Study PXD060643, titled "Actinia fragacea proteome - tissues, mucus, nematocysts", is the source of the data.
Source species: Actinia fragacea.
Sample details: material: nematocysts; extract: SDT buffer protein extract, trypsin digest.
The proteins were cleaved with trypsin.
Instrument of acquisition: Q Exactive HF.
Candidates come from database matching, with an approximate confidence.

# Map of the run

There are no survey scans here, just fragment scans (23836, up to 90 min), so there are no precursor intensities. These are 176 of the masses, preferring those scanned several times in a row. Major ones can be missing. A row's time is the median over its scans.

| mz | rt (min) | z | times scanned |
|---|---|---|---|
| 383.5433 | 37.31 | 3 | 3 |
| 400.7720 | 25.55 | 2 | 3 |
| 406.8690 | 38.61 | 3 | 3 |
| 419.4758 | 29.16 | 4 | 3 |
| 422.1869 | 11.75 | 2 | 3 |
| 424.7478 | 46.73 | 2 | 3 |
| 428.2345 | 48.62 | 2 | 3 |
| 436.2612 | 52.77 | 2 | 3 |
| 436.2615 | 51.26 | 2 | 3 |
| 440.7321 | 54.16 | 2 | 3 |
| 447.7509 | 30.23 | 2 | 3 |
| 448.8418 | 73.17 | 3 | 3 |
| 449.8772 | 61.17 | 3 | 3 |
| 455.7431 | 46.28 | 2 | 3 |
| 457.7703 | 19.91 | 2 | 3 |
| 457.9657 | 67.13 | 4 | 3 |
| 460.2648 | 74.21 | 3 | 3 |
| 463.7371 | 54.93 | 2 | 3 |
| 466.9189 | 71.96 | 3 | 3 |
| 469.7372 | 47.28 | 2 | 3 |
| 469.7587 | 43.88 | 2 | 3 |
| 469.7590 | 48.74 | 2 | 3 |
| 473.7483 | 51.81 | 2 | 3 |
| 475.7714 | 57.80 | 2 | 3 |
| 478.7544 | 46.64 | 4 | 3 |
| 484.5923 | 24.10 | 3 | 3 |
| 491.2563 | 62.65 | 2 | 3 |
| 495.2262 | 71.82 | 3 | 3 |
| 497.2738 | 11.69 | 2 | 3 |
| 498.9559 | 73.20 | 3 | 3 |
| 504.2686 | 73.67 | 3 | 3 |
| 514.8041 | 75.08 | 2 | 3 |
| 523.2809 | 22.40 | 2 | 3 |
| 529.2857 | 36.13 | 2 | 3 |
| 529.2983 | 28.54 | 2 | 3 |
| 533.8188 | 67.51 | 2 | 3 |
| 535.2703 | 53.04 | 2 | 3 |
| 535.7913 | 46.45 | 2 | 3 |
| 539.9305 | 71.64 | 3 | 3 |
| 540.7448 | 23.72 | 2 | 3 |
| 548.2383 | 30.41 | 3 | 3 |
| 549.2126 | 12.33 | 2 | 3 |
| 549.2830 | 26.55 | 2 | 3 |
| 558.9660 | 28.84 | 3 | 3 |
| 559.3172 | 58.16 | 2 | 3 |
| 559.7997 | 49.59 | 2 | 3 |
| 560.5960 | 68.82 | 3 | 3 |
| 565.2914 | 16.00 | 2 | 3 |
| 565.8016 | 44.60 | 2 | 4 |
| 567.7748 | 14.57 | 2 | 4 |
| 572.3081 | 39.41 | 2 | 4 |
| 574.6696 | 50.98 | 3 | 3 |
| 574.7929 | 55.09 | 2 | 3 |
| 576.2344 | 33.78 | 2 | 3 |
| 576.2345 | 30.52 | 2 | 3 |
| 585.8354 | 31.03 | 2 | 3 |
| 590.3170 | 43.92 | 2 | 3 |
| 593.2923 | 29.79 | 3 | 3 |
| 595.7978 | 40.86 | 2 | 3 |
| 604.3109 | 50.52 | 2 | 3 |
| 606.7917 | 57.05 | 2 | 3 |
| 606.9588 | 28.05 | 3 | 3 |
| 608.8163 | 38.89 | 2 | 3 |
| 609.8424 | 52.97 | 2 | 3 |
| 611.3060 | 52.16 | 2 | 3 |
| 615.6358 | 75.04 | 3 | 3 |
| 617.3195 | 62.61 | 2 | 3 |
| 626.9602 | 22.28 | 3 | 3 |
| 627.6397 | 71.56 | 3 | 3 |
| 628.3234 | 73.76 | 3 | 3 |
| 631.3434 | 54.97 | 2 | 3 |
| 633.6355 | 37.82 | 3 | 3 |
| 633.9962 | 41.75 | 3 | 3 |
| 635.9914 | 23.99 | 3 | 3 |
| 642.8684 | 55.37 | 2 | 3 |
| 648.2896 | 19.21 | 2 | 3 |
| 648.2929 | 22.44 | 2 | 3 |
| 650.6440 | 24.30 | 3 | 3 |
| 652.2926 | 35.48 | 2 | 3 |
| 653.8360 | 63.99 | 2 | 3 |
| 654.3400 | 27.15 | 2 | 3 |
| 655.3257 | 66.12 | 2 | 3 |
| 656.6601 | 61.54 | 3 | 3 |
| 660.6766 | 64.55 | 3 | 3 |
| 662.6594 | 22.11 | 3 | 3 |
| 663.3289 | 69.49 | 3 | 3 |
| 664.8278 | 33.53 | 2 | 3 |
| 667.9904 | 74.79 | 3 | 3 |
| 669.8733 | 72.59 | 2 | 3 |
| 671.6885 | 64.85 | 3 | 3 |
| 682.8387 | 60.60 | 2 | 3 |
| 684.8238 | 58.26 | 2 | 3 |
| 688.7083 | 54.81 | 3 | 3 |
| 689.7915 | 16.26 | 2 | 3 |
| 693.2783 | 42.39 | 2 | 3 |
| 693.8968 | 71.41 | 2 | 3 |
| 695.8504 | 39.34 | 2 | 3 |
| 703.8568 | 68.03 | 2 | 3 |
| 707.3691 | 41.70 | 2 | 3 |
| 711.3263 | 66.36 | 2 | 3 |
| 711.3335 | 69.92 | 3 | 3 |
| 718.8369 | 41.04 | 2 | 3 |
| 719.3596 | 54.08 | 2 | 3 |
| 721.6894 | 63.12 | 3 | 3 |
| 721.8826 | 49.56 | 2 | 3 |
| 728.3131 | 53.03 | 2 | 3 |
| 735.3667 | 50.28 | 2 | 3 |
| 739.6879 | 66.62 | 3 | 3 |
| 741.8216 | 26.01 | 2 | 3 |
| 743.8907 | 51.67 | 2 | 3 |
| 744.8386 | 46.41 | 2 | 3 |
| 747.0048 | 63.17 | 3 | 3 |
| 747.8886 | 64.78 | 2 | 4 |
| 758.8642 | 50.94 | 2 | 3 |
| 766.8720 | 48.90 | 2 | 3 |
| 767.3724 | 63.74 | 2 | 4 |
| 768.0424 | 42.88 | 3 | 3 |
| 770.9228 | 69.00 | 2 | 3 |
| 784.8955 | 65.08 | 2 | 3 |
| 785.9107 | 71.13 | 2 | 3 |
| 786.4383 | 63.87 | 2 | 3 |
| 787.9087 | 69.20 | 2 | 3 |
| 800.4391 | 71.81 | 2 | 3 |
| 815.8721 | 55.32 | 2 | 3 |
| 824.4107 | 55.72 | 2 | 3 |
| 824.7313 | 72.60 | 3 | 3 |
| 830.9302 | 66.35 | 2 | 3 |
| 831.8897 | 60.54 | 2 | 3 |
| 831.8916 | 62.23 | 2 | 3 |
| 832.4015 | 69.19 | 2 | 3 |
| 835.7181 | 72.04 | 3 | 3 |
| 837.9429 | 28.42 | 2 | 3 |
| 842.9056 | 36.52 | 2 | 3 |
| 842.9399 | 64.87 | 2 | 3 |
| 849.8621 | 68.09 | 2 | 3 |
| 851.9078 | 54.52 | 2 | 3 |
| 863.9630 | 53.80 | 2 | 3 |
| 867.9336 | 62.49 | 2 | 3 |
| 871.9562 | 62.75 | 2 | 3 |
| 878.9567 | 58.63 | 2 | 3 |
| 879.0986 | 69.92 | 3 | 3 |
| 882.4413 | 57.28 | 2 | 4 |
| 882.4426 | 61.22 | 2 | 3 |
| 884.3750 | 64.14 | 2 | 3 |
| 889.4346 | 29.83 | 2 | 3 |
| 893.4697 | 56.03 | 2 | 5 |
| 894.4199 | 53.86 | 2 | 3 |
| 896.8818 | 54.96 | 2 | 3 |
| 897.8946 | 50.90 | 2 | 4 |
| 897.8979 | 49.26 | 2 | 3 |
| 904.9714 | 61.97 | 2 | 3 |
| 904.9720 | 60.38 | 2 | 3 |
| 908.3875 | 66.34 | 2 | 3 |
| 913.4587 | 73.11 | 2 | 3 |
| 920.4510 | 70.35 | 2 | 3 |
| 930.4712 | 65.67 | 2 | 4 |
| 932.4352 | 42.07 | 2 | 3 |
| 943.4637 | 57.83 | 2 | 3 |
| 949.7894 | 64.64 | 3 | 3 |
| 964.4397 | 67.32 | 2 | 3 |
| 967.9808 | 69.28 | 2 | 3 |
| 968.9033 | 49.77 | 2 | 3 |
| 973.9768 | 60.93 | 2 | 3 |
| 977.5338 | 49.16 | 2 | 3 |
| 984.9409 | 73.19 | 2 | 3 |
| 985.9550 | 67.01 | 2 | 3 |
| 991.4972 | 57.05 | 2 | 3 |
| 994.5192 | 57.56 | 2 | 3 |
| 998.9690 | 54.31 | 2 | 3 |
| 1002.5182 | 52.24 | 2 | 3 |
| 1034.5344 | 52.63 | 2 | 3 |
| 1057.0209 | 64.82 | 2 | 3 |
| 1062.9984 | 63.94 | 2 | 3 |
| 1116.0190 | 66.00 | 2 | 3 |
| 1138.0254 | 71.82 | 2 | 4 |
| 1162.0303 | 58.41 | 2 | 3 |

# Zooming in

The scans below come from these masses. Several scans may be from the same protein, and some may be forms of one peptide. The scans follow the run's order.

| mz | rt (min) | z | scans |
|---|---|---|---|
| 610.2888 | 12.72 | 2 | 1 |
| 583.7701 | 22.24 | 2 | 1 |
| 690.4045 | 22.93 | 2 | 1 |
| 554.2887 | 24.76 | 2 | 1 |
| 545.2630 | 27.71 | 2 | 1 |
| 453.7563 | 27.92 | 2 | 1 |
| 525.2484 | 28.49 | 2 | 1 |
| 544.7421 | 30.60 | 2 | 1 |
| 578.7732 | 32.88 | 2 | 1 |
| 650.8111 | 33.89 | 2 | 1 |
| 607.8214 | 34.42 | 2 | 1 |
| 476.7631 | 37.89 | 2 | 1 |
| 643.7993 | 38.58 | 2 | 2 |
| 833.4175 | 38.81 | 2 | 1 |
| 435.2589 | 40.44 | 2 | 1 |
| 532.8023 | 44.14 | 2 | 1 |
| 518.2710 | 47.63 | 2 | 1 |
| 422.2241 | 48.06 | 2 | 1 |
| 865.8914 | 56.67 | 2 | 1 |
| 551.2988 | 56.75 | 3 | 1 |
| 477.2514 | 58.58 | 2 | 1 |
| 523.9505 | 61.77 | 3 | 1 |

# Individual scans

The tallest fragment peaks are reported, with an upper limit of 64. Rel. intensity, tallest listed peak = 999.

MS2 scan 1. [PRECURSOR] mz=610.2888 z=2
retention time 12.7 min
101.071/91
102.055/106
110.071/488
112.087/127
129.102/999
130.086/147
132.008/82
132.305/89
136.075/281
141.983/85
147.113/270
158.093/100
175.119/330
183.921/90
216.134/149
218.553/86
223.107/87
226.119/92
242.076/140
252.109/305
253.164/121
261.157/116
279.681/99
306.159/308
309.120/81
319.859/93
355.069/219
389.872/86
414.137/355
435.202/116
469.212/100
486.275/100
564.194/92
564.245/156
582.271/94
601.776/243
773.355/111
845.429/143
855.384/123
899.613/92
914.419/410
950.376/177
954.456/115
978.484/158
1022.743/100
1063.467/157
Interpretation: unknown

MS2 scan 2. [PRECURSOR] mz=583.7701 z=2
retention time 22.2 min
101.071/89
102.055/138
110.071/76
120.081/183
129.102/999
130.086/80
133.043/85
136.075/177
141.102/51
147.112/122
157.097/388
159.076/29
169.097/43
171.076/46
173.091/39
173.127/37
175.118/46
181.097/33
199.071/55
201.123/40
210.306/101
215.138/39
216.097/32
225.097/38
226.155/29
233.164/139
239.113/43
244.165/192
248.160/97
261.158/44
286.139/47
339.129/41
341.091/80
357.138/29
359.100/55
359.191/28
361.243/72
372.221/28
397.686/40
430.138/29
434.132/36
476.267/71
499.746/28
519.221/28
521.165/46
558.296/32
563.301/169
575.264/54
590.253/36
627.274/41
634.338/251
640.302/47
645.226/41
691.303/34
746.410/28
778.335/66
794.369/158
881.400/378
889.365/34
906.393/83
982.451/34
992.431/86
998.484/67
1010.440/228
Interpretation: GVESC[+57.0215]ASDITK, 99%
Annotated peaks: Imm-E (102.055); a2+ (129.102); y1-NH3+ (130.086); Imm-C(cam) (133.043); y1+ (147.112); b2+ (157.097); internal-AS (159.076); internal-IT (215.138); y2+ (248.160); b3+ (286.139); y3+ (361.243); y7++ (397.686); internal-C[+57.0215]ASD (434.132); y4+ (476.267); y5+ (563.301); y6+ (634.338); y7+ (794.369); y8+ (881.400); y9-H2O+ (992.431); y9+ (1010.440)

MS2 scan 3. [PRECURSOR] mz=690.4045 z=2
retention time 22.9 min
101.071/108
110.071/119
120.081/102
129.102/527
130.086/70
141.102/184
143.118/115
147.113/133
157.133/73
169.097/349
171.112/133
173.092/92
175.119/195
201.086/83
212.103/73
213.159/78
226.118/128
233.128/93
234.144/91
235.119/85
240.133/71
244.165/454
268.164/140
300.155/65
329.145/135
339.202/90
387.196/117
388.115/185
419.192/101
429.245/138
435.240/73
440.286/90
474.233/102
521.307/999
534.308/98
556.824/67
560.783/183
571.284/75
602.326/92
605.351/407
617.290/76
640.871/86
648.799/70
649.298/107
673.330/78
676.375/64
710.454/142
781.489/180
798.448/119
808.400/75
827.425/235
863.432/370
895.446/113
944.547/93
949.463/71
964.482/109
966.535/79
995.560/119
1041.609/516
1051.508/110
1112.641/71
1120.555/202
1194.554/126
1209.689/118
Interpretation: VAPAPYAAAKPVPK, 99%
Annotated peaks: y1-H2O+ (129.102); y1-NH3+ (130.086); a2+ (143.118); y1+ (147.113); b2+ (171.112); internal-APA (240.133); y2+ (244.165); b3+ (268.164); b4+ (339.202); y4+ (440.286); internal-PYAAA (474.233); y10++ (521.307); y11++ (556.824); internal-PAPYAA (571.284); internal-PYAAAK (602.326); y12++ (605.351); y13++ (640.871); y7+ (710.454); y8+ (781.489); y9+ (944.547); y10+ (1041.609); y11+ (1112.641); y12+ (1209.689)
Further peaks fit a co-eluting peptide: AEQSTPSNYNLR [z=2] - y1+ (175.119); b2+ (201.086); b3+ (329.145); y7+ (863.432); y8+ (964.482); y9+ (1051.508)

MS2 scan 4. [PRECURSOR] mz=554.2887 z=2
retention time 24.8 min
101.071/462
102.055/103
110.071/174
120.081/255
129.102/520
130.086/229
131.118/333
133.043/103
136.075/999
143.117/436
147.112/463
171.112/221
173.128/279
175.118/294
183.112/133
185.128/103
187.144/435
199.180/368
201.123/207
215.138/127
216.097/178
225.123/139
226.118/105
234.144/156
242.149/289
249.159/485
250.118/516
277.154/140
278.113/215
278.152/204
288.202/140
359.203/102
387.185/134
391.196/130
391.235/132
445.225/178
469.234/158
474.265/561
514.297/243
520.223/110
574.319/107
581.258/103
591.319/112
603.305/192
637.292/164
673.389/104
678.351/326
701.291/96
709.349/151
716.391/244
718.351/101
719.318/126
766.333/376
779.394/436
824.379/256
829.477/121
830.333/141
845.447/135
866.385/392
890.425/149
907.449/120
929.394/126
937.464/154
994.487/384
Interpretation: GLLDKDTMSK, 99%
Annotated peaks: y1-H2O+ (129.102); y1-NH3+ (130.086); a2+ (143.117); y1+ (147.112); b2+ (171.112); y2+ (234.144); y8++ (469.234); y5+ (581.258); y6+ (709.349); y7+ (824.379); y8+ (937.464)

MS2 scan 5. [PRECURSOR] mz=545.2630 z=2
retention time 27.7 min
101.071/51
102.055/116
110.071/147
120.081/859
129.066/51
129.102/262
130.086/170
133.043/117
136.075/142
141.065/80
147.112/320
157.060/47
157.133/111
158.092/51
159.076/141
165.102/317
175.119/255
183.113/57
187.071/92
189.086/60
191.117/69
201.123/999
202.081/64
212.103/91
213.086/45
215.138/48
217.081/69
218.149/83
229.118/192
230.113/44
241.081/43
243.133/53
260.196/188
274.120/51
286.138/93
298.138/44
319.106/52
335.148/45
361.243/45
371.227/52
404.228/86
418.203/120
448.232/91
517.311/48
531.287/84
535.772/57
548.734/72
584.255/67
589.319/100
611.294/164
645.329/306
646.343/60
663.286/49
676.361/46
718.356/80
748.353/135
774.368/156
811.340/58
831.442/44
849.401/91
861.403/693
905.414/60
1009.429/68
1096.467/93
Interpretation: DLSENLNER, 99%
Annotated peaks: Imm-E (102.055); y1-NH3+ (158.092); y1+ (175.119); a2+ (201.123); b2+ (229.118); b3-H2O+ (298.138); y3+ (418.203); y4+ (531.287); y5+ (645.329); y6+ (774.368); y7+ (861.403)

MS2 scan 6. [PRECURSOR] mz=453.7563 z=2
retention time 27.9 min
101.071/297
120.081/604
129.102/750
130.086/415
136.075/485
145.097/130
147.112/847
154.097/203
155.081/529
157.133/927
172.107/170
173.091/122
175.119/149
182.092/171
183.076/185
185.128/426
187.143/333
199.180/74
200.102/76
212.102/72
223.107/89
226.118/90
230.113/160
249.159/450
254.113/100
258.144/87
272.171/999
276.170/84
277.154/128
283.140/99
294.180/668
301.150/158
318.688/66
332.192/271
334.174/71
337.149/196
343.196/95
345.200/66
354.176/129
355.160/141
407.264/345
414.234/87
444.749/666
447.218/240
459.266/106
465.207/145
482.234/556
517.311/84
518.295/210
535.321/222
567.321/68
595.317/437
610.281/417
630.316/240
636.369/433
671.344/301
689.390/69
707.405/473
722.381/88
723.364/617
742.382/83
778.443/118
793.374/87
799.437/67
Interpretation: QAATQLFK, 99%
Annotated peaks: a1+ (101.071); Imm-F (120.081); y1-H2O+ (129.102); y1-NH3+ (130.086); internal-AT-CO (145.097); y1+ (147.112); internal-AT-H2O (155.081); a2+ (172.107); internal-AT (173.091); b2-H2O+ (182.092); b2-NH3+ (183.076); b2+ (200.102); internal-TQ-H2O (212.102); internal-TQ (230.113); b3-NH3+ (254.113); y2-H2O+ (276.170); y2-NH3+ (277.154); internal-ATQ-H2O (283.140); y2+ (294.180); internal-ATQ (301.150); y5++ (318.688); internal-TQL (343.196); y6-H2O++ (345.200); b4-H2O+ (354.176); b4-NH3+ (355.160); y3+ (407.264); internal-ATQL (414.234); precursor-H2O++ (444.749); b5-H2O+ (482.234); y4-H2O+ (517.311); y4-NH3+ (518.295); y4+ (535.321); b6-H2O+ (595.317); y5+ (636.369); y6-H2O+ (689.390); y6+ (707.405); b7-H2O+ (742.382); y7+ (778.443)
Further peaks fit a co-eluting peptide: ALLYDGQK [z=2] - b2+ (185.128); y3+ (332.192); y4+ (447.218); y5+ (610.281); y6+ (723.364)

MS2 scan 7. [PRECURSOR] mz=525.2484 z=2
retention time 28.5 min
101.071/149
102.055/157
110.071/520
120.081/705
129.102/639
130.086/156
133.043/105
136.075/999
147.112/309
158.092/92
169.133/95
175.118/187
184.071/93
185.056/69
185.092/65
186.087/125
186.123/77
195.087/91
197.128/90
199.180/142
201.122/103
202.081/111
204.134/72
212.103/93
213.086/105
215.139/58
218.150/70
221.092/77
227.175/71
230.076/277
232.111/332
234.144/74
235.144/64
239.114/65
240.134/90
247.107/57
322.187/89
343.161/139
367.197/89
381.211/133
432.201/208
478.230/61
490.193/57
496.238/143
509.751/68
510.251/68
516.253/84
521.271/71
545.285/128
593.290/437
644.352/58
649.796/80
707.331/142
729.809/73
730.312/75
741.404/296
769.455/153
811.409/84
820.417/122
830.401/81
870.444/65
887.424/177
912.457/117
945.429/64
Interpretation: NDLNPDFSK, 99%
Annotated peaks: Imm-F (120.081); y1-H2O+ (129.102); y1-NH3+ (130.086); y1+ (147.112); a2+ (202.081); b2+ (230.076); y2+ (234.144); b3+ (343.161); y3+ (381.211); y4-H2O+ (478.230); y4+ (496.238); y5+ (593.290); y6+ (707.331); y7+ (820.417)

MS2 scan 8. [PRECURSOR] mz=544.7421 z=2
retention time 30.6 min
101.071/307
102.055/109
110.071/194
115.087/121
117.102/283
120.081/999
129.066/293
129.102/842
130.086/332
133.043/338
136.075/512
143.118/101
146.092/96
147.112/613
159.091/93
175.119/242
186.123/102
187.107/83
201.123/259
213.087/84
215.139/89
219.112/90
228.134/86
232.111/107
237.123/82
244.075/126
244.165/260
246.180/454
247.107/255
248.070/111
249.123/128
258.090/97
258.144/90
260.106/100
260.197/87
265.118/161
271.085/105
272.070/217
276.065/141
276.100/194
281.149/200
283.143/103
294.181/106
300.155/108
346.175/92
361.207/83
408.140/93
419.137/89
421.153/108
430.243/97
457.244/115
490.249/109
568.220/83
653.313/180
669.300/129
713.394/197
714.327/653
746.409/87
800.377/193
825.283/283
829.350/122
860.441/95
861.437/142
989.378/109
Interpretation: QC[+57.0215]FYEDVK, 99%
Annotated peaks: a1+ (101.071); Imm-E (102.055); Imm-F (120.081); y1-H2O+ (129.102); y1-NH3+ (130.086); Imm-C(cam) (133.043); Imm-Y (136.075); y1+ (147.112); y2+ (246.180); b2-H2O+ (271.085); b2-NH3+ (272.070); y3+ (361.207); internal-YED (408.140); b3-NH3+ (419.137); y4+ (490.249); y5+ (653.313); y6+ (800.377); b6-H2O+ (825.283)

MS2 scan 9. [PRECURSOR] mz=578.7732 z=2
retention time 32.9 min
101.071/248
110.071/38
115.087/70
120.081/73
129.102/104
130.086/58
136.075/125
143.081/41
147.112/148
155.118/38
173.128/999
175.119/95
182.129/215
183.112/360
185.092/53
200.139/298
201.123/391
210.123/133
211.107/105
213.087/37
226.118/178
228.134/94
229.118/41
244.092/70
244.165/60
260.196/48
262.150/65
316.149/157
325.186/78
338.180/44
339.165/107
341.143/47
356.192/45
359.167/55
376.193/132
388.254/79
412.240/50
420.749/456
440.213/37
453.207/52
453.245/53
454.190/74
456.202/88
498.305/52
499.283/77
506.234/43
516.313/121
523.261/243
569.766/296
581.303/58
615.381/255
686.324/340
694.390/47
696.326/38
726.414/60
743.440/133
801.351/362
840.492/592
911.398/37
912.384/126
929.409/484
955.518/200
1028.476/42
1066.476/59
Interpretation: QVQDYFNSR, 99%
Annotated peaks: a1+ (101.071); Imm-F (120.081); Imm-Y (136.075); y1+ (175.119); a2+ (200.139); b2-H2O+ (210.123); b2-NH3+ (211.107); b2+ (228.134); internal-QD (244.092); y2+ (262.150); b3-H2O+ (338.180); b3-NH3+ (339.165); b3+ (356.192); y3-NH3+ (359.167); y3+ (376.193); b4-H2O+ (453.207); b4-NH3+ (454.190); y7-H2O++ (456.202); y4-NH3+ (506.234); y4+ (523.261); precursor-H2O++ (569.766); y5+ (686.324); y6+ (801.351); y7-H2O+ (911.398); y7-NH3+ (912.384); y7+ (929.409); y8+ (1028.476)
Further peaks fit a co-eluting peptide: SLDPQVQQLK [z=2] - y1+ (147.112); b2+ (201.123); y2+ (260.196); b3+ (316.149); y3+ (388.254); y4+ (516.313); y5+ (615.381); y6+ (743.440); y7+ (840.492); y8+ (955.518)

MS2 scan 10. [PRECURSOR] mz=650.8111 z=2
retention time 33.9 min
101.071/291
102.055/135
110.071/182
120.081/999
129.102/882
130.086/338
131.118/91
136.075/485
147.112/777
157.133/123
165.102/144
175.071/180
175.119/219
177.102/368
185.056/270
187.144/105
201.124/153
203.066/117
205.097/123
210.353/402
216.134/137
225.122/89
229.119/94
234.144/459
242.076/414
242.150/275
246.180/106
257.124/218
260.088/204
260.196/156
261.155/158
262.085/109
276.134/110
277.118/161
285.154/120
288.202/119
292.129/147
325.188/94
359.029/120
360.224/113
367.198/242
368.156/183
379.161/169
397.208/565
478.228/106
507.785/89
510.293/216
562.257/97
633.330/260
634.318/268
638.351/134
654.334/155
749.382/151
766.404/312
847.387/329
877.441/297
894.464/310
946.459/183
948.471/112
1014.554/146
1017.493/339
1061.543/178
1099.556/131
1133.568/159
Interpretation: DSGFQQQIYSK, 99%
Annotated peaks: Imm-Q (101.071); Imm-F (120.081); y1-H2O+ (129.102); y1-NH3+ (130.086); Imm-Y (136.075); y1+ (147.112); a2+ (175.071); internal-GF-CO (177.102); b2-H2O+ (185.056); b2+ (203.066); internal-GF (205.097); y2-H2O+ (216.134); y2+ (234.144); b3-H2O+ (242.076); internal-QI (242.150); internal-QQ (257.124); b3+ (260.088); internal-FQ (276.134); internal-SGF (292.129); y3+ (397.208); y4+ (510.293); y5+ (638.351); y6-NH3+ (749.382); y6+ (766.404); y7-NH3+ (877.441); y7+ (894.464)

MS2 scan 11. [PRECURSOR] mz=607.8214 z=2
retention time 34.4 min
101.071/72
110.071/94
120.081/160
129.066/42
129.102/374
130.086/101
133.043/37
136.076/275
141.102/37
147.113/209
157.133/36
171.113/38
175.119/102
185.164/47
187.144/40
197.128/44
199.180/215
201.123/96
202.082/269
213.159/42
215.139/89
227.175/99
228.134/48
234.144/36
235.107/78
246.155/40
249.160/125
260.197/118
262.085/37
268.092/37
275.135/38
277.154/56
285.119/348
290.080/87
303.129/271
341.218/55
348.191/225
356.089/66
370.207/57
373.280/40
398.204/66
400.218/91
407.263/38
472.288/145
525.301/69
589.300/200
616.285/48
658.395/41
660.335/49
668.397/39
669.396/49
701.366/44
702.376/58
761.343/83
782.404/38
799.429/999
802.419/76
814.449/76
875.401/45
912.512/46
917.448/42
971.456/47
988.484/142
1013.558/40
Interpretation: SNTLPTEPLSR, 99%
Annotated peaks: y1+ (175.119); b2+ (202.082); a3+ (275.135); b3-H2O+ (285.119); b3+ (303.129); b4-H2O+ (398.204); y7++ (400.218); y4+ (472.288); y6+ (702.376); y7-NH3+ (782.404); y7+ (799.429); y8+ (912.512); y9+ (1013.558)

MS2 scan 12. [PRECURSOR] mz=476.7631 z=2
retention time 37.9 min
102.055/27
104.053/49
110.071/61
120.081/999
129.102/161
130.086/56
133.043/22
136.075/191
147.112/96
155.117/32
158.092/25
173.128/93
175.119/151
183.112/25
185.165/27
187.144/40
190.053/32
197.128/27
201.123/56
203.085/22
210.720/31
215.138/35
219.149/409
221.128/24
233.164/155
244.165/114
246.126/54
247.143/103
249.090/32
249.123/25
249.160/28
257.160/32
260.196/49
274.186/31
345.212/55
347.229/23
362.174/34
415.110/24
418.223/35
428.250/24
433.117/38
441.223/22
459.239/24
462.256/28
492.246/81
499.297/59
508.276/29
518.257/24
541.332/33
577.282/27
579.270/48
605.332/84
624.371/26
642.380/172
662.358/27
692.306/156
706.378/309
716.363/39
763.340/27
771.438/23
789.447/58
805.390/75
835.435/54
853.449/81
Interpretation: VFTIM[+15.9949]TPK, 99%
Annotated peaks: Imm-M (104.053); Imm-F (120.081); y1-H2O+ (129.102); y1-NH3+ (130.086); y1+ (147.112); internal-TI-CO (187.144); internal-TI-H2O (197.128); internal-TI (215.138); a2+ (219.149); internal-FT-CO (221.128); y2+ (244.165); b2+ (247.143); internal-M[+15.9949]T (249.090); internal-FT (249.123); y3+ (345.212); internal-TIM[+15.9949] (362.174); y7-H2O++ (418.223); y4-CH4SO+ (428.250); y4+ (492.246); y5-CH4SO+ (541.332); y5+ (605.332); y6-CH4SO+ (642.380); y6+ (706.378); y7-CH4SO+ (789.447); y7-H2O+ (835.435); y7+ (853.449)

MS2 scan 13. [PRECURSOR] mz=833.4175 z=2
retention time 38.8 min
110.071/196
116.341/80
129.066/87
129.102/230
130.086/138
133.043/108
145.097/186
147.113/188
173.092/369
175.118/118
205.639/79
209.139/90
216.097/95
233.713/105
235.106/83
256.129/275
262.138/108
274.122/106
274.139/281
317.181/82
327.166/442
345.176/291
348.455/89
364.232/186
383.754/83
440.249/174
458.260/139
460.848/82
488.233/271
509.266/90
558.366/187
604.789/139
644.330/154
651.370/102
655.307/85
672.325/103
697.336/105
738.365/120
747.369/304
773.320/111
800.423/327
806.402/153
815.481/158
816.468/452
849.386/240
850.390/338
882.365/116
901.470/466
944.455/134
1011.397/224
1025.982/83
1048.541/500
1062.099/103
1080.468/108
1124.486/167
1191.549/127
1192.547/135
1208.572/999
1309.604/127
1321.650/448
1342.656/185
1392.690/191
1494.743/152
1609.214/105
Interpretation: TATALC[+57.0215]FTGVRPEDK, 99%
Annotated peaks: y1-H2O+ (129.102); y1-NH3+ (130.086); Imm-C(cam) (133.043); a2+ (145.097); y1+ (147.113); b2+ (173.092); b3-H2O+ (256.129); y2+ (262.138); internal-LC[+57.0215] (274.122); b3+ (274.139); a4+ (317.181); b4-H2O+ (327.166); b4+ (345.176); b5-H2O+ (440.249); b5+ (458.260); y4+ (488.233); y10++ (604.789); y5+ (644.330); y13-H2O++ (738.365); y13++ (747.369); y7+ (800.423); y8+ (901.470); y9+ (1048.541); y10-NH3+ (1191.549); y10-NH3+ isotope (1192.547); y10+ (1208.572); y11+ (1321.650); y12+ (1392.690)

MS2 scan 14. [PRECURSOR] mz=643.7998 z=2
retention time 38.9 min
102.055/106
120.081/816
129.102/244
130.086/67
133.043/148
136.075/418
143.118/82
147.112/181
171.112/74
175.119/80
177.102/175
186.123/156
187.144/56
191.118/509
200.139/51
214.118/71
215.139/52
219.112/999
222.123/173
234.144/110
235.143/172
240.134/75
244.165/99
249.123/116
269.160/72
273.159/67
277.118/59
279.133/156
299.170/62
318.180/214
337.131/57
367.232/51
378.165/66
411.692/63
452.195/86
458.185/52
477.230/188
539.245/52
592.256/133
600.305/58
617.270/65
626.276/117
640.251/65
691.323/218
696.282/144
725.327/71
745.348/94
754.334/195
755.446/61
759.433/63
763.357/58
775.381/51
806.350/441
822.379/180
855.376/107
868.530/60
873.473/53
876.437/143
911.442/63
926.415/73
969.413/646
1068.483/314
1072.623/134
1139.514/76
Interpretation: FAVYDVDNESK, 99%
Annotated peaks: Imm-E (102.055); Imm-F (120.081); y1-H2O+ (129.102); y1-NH3+ (130.086); Imm-Y (136.075); internal-AV-CO (143.118); y1+ (147.112); internal-AV (171.112); a2+ (191.118); b2+ (219.112); y2+ (234.144); b3+ (318.180); internal-VYD (378.165); internal-VDNE (458.185); y4+ (477.230); y5+ (592.256); y6+ (691.323); y7+ (806.350); y8+ (969.413); y9+ (1068.483); y10+ (1139.514)

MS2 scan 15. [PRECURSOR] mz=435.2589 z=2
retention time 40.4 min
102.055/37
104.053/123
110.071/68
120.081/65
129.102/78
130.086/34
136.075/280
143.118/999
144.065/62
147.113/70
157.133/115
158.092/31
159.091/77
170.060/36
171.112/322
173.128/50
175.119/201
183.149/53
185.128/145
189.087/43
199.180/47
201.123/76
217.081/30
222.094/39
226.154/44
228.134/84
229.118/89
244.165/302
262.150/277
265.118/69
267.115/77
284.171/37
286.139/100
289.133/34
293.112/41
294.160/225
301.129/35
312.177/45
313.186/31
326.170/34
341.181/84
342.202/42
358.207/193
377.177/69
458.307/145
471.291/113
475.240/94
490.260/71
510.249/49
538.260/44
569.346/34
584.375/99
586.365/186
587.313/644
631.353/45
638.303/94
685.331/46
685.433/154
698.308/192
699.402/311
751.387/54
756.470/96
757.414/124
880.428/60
Interpretation: GLDLINPK, 99%
Annotated peaks: y1-H2O+ (129.102); y1-NH3+ (130.086); a2+ (143.118); y1+ (147.113); b2+ (171.112); y2-H2O+ (226.154); y2+ (244.165); b3+ (286.139); y3-NH3+ (341.181); internal-LDL (342.202); y3+ (358.207); y4+ (471.291); y5+ (584.375); y6+ (699.402)

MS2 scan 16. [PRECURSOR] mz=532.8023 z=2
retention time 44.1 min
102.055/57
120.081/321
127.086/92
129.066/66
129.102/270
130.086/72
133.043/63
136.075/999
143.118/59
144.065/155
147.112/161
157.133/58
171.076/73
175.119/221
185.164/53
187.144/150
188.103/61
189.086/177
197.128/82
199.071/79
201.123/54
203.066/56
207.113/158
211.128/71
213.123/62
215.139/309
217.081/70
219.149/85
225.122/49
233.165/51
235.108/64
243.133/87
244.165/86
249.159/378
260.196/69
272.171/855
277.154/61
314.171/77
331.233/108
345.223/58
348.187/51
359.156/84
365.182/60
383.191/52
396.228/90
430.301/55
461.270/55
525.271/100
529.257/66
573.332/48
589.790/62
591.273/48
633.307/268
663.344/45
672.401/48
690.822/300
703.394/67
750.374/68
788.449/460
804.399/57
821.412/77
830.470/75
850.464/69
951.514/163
Interpretation: LYGSDVVALK, 99%
Annotated peaks: y1-H2O+ (129.102); y1-NH3+ (130.086); Imm-Y (136.075); y1+ (147.112); a2+ (249.159); y2+ (260.196); b2+ (277.154); y3+ (331.233); internal-GSDV (359.156); y4+ (430.301); y8+ (788.449); y9+ (951.514)
Further peaks fit a co-eluting peptide: ELASYLDPR [z=2] - y1+ (175.119); b2+ (243.133); y2+ (272.171); b3+ (314.171); y5+ (663.344); y6+ (750.374); y7+ (821.412)

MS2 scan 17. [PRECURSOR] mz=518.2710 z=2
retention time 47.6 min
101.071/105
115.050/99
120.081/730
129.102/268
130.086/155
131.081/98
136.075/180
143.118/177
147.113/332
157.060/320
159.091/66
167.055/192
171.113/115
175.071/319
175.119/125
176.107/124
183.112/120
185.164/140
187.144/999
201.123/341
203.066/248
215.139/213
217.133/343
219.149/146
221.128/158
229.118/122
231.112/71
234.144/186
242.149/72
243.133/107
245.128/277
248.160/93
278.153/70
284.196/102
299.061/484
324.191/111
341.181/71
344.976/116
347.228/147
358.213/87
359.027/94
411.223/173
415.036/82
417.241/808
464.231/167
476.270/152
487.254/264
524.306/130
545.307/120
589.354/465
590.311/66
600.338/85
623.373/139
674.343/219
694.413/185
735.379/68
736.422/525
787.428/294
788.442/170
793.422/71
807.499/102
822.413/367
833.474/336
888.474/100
Interpretation: SDPFLEISK, 99%
Annotated peaks: Imm-F (120.081); y1-H2O+ (129.102); y1-NH3+ (130.086); y1+ (147.113); a2+ (175.071); b2+ (203.066); y2+ (234.144); y3+ (347.228); internal-PFL (358.213); y7++ (417.241); y4+ (476.270); internal-PFLE (487.254); y5+ (589.354); internal-PFLEI (600.338); y6+ (736.422); y7+ (833.474)

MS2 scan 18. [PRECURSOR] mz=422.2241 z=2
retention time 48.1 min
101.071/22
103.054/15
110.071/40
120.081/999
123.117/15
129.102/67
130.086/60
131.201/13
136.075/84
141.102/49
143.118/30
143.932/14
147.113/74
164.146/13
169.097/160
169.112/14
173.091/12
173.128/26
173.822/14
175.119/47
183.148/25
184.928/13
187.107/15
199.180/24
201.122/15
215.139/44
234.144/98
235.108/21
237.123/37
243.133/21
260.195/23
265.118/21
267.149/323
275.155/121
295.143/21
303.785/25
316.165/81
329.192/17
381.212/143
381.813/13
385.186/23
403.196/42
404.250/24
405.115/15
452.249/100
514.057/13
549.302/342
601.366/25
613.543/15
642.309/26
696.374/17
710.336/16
Interpretation: FFPAFSK, 99%
Annotated peaks: Imm-F (120.081); y1-H2O+ (129.102); y1-NH3+ (130.086); internal-PA-CO (141.102); y1+ (147.113); internal-PA (169.097); y2+ (234.144); internal-FS (235.108); a2+ (267.149); y5++ (275.155); b2+ (295.143); internal-FPA (316.165); y3+ (381.212); internal-PAFS (403.196); y4+ (452.249); y5+ (549.302); y6+ (696.374)

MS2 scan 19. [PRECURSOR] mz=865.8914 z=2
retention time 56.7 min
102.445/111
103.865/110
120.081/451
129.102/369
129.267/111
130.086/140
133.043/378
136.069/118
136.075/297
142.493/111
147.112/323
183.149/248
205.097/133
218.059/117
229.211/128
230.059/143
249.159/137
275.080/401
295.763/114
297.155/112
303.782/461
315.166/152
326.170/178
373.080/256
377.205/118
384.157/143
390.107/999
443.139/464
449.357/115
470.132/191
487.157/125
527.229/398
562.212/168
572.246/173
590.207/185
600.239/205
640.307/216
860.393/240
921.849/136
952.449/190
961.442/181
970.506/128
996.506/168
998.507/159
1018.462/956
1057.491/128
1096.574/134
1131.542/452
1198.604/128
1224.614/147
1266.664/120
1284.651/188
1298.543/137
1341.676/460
Interpretation: C[+57.0215]NDPILGTGYIGC[+57.0215]YK, 90%
Annotated peaks: y1-H2O+ (129.102); y1-NH3+ (130.086); a1+ (133.043); Imm-Y (136.075); y1+ (147.112); internal-GC[+57.0215] (218.059); b2+ (275.080); internal-DPI (326.170); b3-NH3+ (373.080); b3+ (390.107); b4-NH3+ (470.132); b4+ (487.157); y4+ (527.229); a5+ (572.246); b5+ (600.239); y5+ (640.307); y7+ (860.393); y8+ (961.442); y9+ (1018.462); y10+ (1131.542); y12+ (1341.676)

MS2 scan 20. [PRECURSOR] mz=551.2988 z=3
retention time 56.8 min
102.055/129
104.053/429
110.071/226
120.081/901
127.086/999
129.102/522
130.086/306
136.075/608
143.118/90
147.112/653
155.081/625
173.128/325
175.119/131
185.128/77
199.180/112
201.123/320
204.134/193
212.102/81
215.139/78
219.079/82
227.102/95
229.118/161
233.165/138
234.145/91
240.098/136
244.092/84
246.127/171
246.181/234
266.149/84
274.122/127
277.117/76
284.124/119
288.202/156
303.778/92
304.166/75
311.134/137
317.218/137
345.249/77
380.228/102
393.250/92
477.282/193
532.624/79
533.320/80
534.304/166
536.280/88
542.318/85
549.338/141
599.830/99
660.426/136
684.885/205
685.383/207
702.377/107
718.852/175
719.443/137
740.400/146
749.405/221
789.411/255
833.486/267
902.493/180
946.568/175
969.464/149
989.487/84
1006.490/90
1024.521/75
Interpretation: GPQGIDHLDGIGFVVK, 90%
Annotated peaks: Imm-H (110.071); Imm-F (120.081); a2+ (127.086); y1-H2O+ (129.102); y1-NH3+ (130.086); y1+ (147.112); b2+ (155.081); y3++ (173.128); internal-ID-CO (201.123); internal-ID (229.118); y2+ (246.181); internal-GFV (304.166); y3+ (345.249); y5+ (549.338); y7+ (719.443); y14-H2O++ (740.400); y14++ (749.405); y15-NH3++ (789.411)

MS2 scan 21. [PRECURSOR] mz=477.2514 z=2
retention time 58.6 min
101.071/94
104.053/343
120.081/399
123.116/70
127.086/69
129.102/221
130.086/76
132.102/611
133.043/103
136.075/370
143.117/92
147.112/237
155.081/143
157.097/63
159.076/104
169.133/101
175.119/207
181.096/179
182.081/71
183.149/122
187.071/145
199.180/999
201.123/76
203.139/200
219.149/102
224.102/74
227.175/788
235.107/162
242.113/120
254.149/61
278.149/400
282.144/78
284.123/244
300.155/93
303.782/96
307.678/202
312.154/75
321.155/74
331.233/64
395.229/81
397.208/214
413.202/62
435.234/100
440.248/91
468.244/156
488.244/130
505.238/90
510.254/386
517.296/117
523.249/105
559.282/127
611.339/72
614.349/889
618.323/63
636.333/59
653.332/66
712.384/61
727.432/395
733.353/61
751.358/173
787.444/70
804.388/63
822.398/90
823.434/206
Interpretation: GPSPPSLDAL, 99%
Annotated peaks: a2+ (127.086); y1+ (132.102); b2+ (155.081); y2+ (203.139); b3-H2O+ (224.102); b3+ (242.113); y3-H2O+ (300.155); b4-H2O+ (321.155); precursor-H2O++ (468.244); b6-H2O+ (505.238); b6+ (523.249); b7-H2O+ (618.323); b7+ (636.333); y7+ (712.384); b8-H2O+ (733.353); b8+ (751.358); b9-H2O+ (804.388); b9+ (822.398)

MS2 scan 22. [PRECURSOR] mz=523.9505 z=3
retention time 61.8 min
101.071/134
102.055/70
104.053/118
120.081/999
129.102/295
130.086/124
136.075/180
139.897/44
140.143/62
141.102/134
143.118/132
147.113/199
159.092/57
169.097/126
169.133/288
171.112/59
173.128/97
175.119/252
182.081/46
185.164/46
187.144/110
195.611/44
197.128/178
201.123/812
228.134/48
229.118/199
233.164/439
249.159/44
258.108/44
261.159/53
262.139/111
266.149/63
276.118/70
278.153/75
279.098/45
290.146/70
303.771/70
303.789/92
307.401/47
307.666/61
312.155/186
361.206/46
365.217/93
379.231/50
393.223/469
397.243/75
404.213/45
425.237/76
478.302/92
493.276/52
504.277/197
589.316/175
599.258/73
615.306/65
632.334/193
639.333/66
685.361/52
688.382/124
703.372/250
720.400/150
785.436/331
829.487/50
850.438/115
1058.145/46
Interpretation: VPPAINQFAQTLDR, 99%
Annotated peaks: Imm-Q (101.071); Imm-F (120.081); a2+ (169.133); y1+ (175.119); b2+ (197.128); internal-PPA (266.149); y2+ (290.146); y5-H2O++ (307.666); b4+ (365.217); internal-PPAI (379.231); b5+ (478.302); internal-PPAIN (493.276); y4+ (504.277); y5-NH3+ (615.306); y5+ (632.334); y6-H2O+ (685.361); y6+ (703.372); b7+ (720.400); y7+ (850.438)

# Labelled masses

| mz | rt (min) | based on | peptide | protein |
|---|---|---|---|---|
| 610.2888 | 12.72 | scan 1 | not assigned | - |
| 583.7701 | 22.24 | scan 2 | GVESC[+57.0215]ASDITK | Myb-like protein X (A0A6P8HNM3) |
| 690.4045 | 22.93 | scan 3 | VAPAPYAAAKPVPK | 60S ribosomal protein L7a (A0A6P8I3M9) |
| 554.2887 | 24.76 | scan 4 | GLLDKDTMSK | Copine-3 (A0A6P8J029) |
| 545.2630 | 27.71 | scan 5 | DLSENLNER | Transmembrane emp24 domain-containing protein 7-like (A0A6P8IZZ2) |
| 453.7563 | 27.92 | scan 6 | QAATQLFK | 60S ribosomal protein L7a (A0A6P8I3M9) |
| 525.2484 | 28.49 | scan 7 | NDLNPDFSK | Copine-3 (A0A6P8J029) |
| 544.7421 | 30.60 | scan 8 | QC[+57.0215]FYEDVK | Transmembrane emp24 domain-containing protein 7-like (A0A6P8IZZ2) |
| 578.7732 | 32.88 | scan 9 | QVQDYFNSR | Copine-3 (A0A6P8J029) |
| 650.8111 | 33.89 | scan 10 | DSGFQQQIYSK | La-related protein 1B-like (A0A6P8HJB4) |
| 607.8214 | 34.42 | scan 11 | SNTLPTEPLSR | La-related protein 1B-like (A0A6P8HJB4) |
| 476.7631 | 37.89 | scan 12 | VFTIM[+15.9949]TPK | Uncharacterized protein LOC116295620 isoform X1 (A0A6P8I381) |
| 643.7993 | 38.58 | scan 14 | FAVYDVDNESK | Copine-3 (A0A6P8J029) |
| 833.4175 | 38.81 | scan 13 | TATALC[+57.0215]FTGVRPEDK | 60S ribosomal protein L7a (A0A6P8I3M9) |
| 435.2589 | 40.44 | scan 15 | GLDLINPK | Copine-3 (A0A6P8J029) |
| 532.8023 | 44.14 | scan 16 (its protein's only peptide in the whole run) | LYGSDVVALK | Uncharacterized protein LOC116298316 (A0A6P8I3Y0) (rests on one peptide) |
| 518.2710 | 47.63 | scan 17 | SDPFLEISK | Copine-3 (A0A6P8J029) |
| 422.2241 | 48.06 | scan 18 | FFPAFSK | La-related protein 1B-like (A0A6P8HJB4) |
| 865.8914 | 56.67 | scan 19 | C[+57.0215]NDPILGTGYIGC[+57.0215]YK | Alpha-dioxygenase 2-like (A0A6P8ISX8) |
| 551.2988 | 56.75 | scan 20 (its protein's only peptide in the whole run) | GPQGIDHLDGIGFVVK | Uncharacterized protein LOC116298089 (A0A6P8I3D3) (rests on one peptide) |
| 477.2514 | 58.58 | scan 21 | GPSPPSLDAL | a variant or close relative of Copine-3 (A0A6P8J029) |
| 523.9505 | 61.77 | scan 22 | VPPAINQFAQTLDR | 60S ribosomal protein L7a (A0A6P8I3M9) |

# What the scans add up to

- Scans 3, 6, 13 and 22: 4 peptides of 60S ribosomal protein L7a (LOC116298215, A0A6P8I3M9, Actinia tenebrosa). These scans cover residues 12-25, 76-97 and 198-212 of its 263 residues.
- Scans 4, 7, 9, 14, 15, 17 and 21: 7 peptides of Copine-3 (LOC116306839, A0A6P8J029, Actinia tenebrosa) or of its close relatives.
- Scans 5 and 8: 2 peptides of Transmembrane emp24 domain-containing protein 7-like (LOC116305684, A0A6P8IZZ2, Actinia tenebrosa). These scans cover residues 36-43 and 167-175 of its 209 residues.
- Scans 10, 11 and 18: 3 peptides of La-related protein 1B-like (LOC116291868, A0A6P8HJB4, Actinia tenebrosa). These scans cover residues 680-690, 725-731 and 808-818 of its 1206 residues.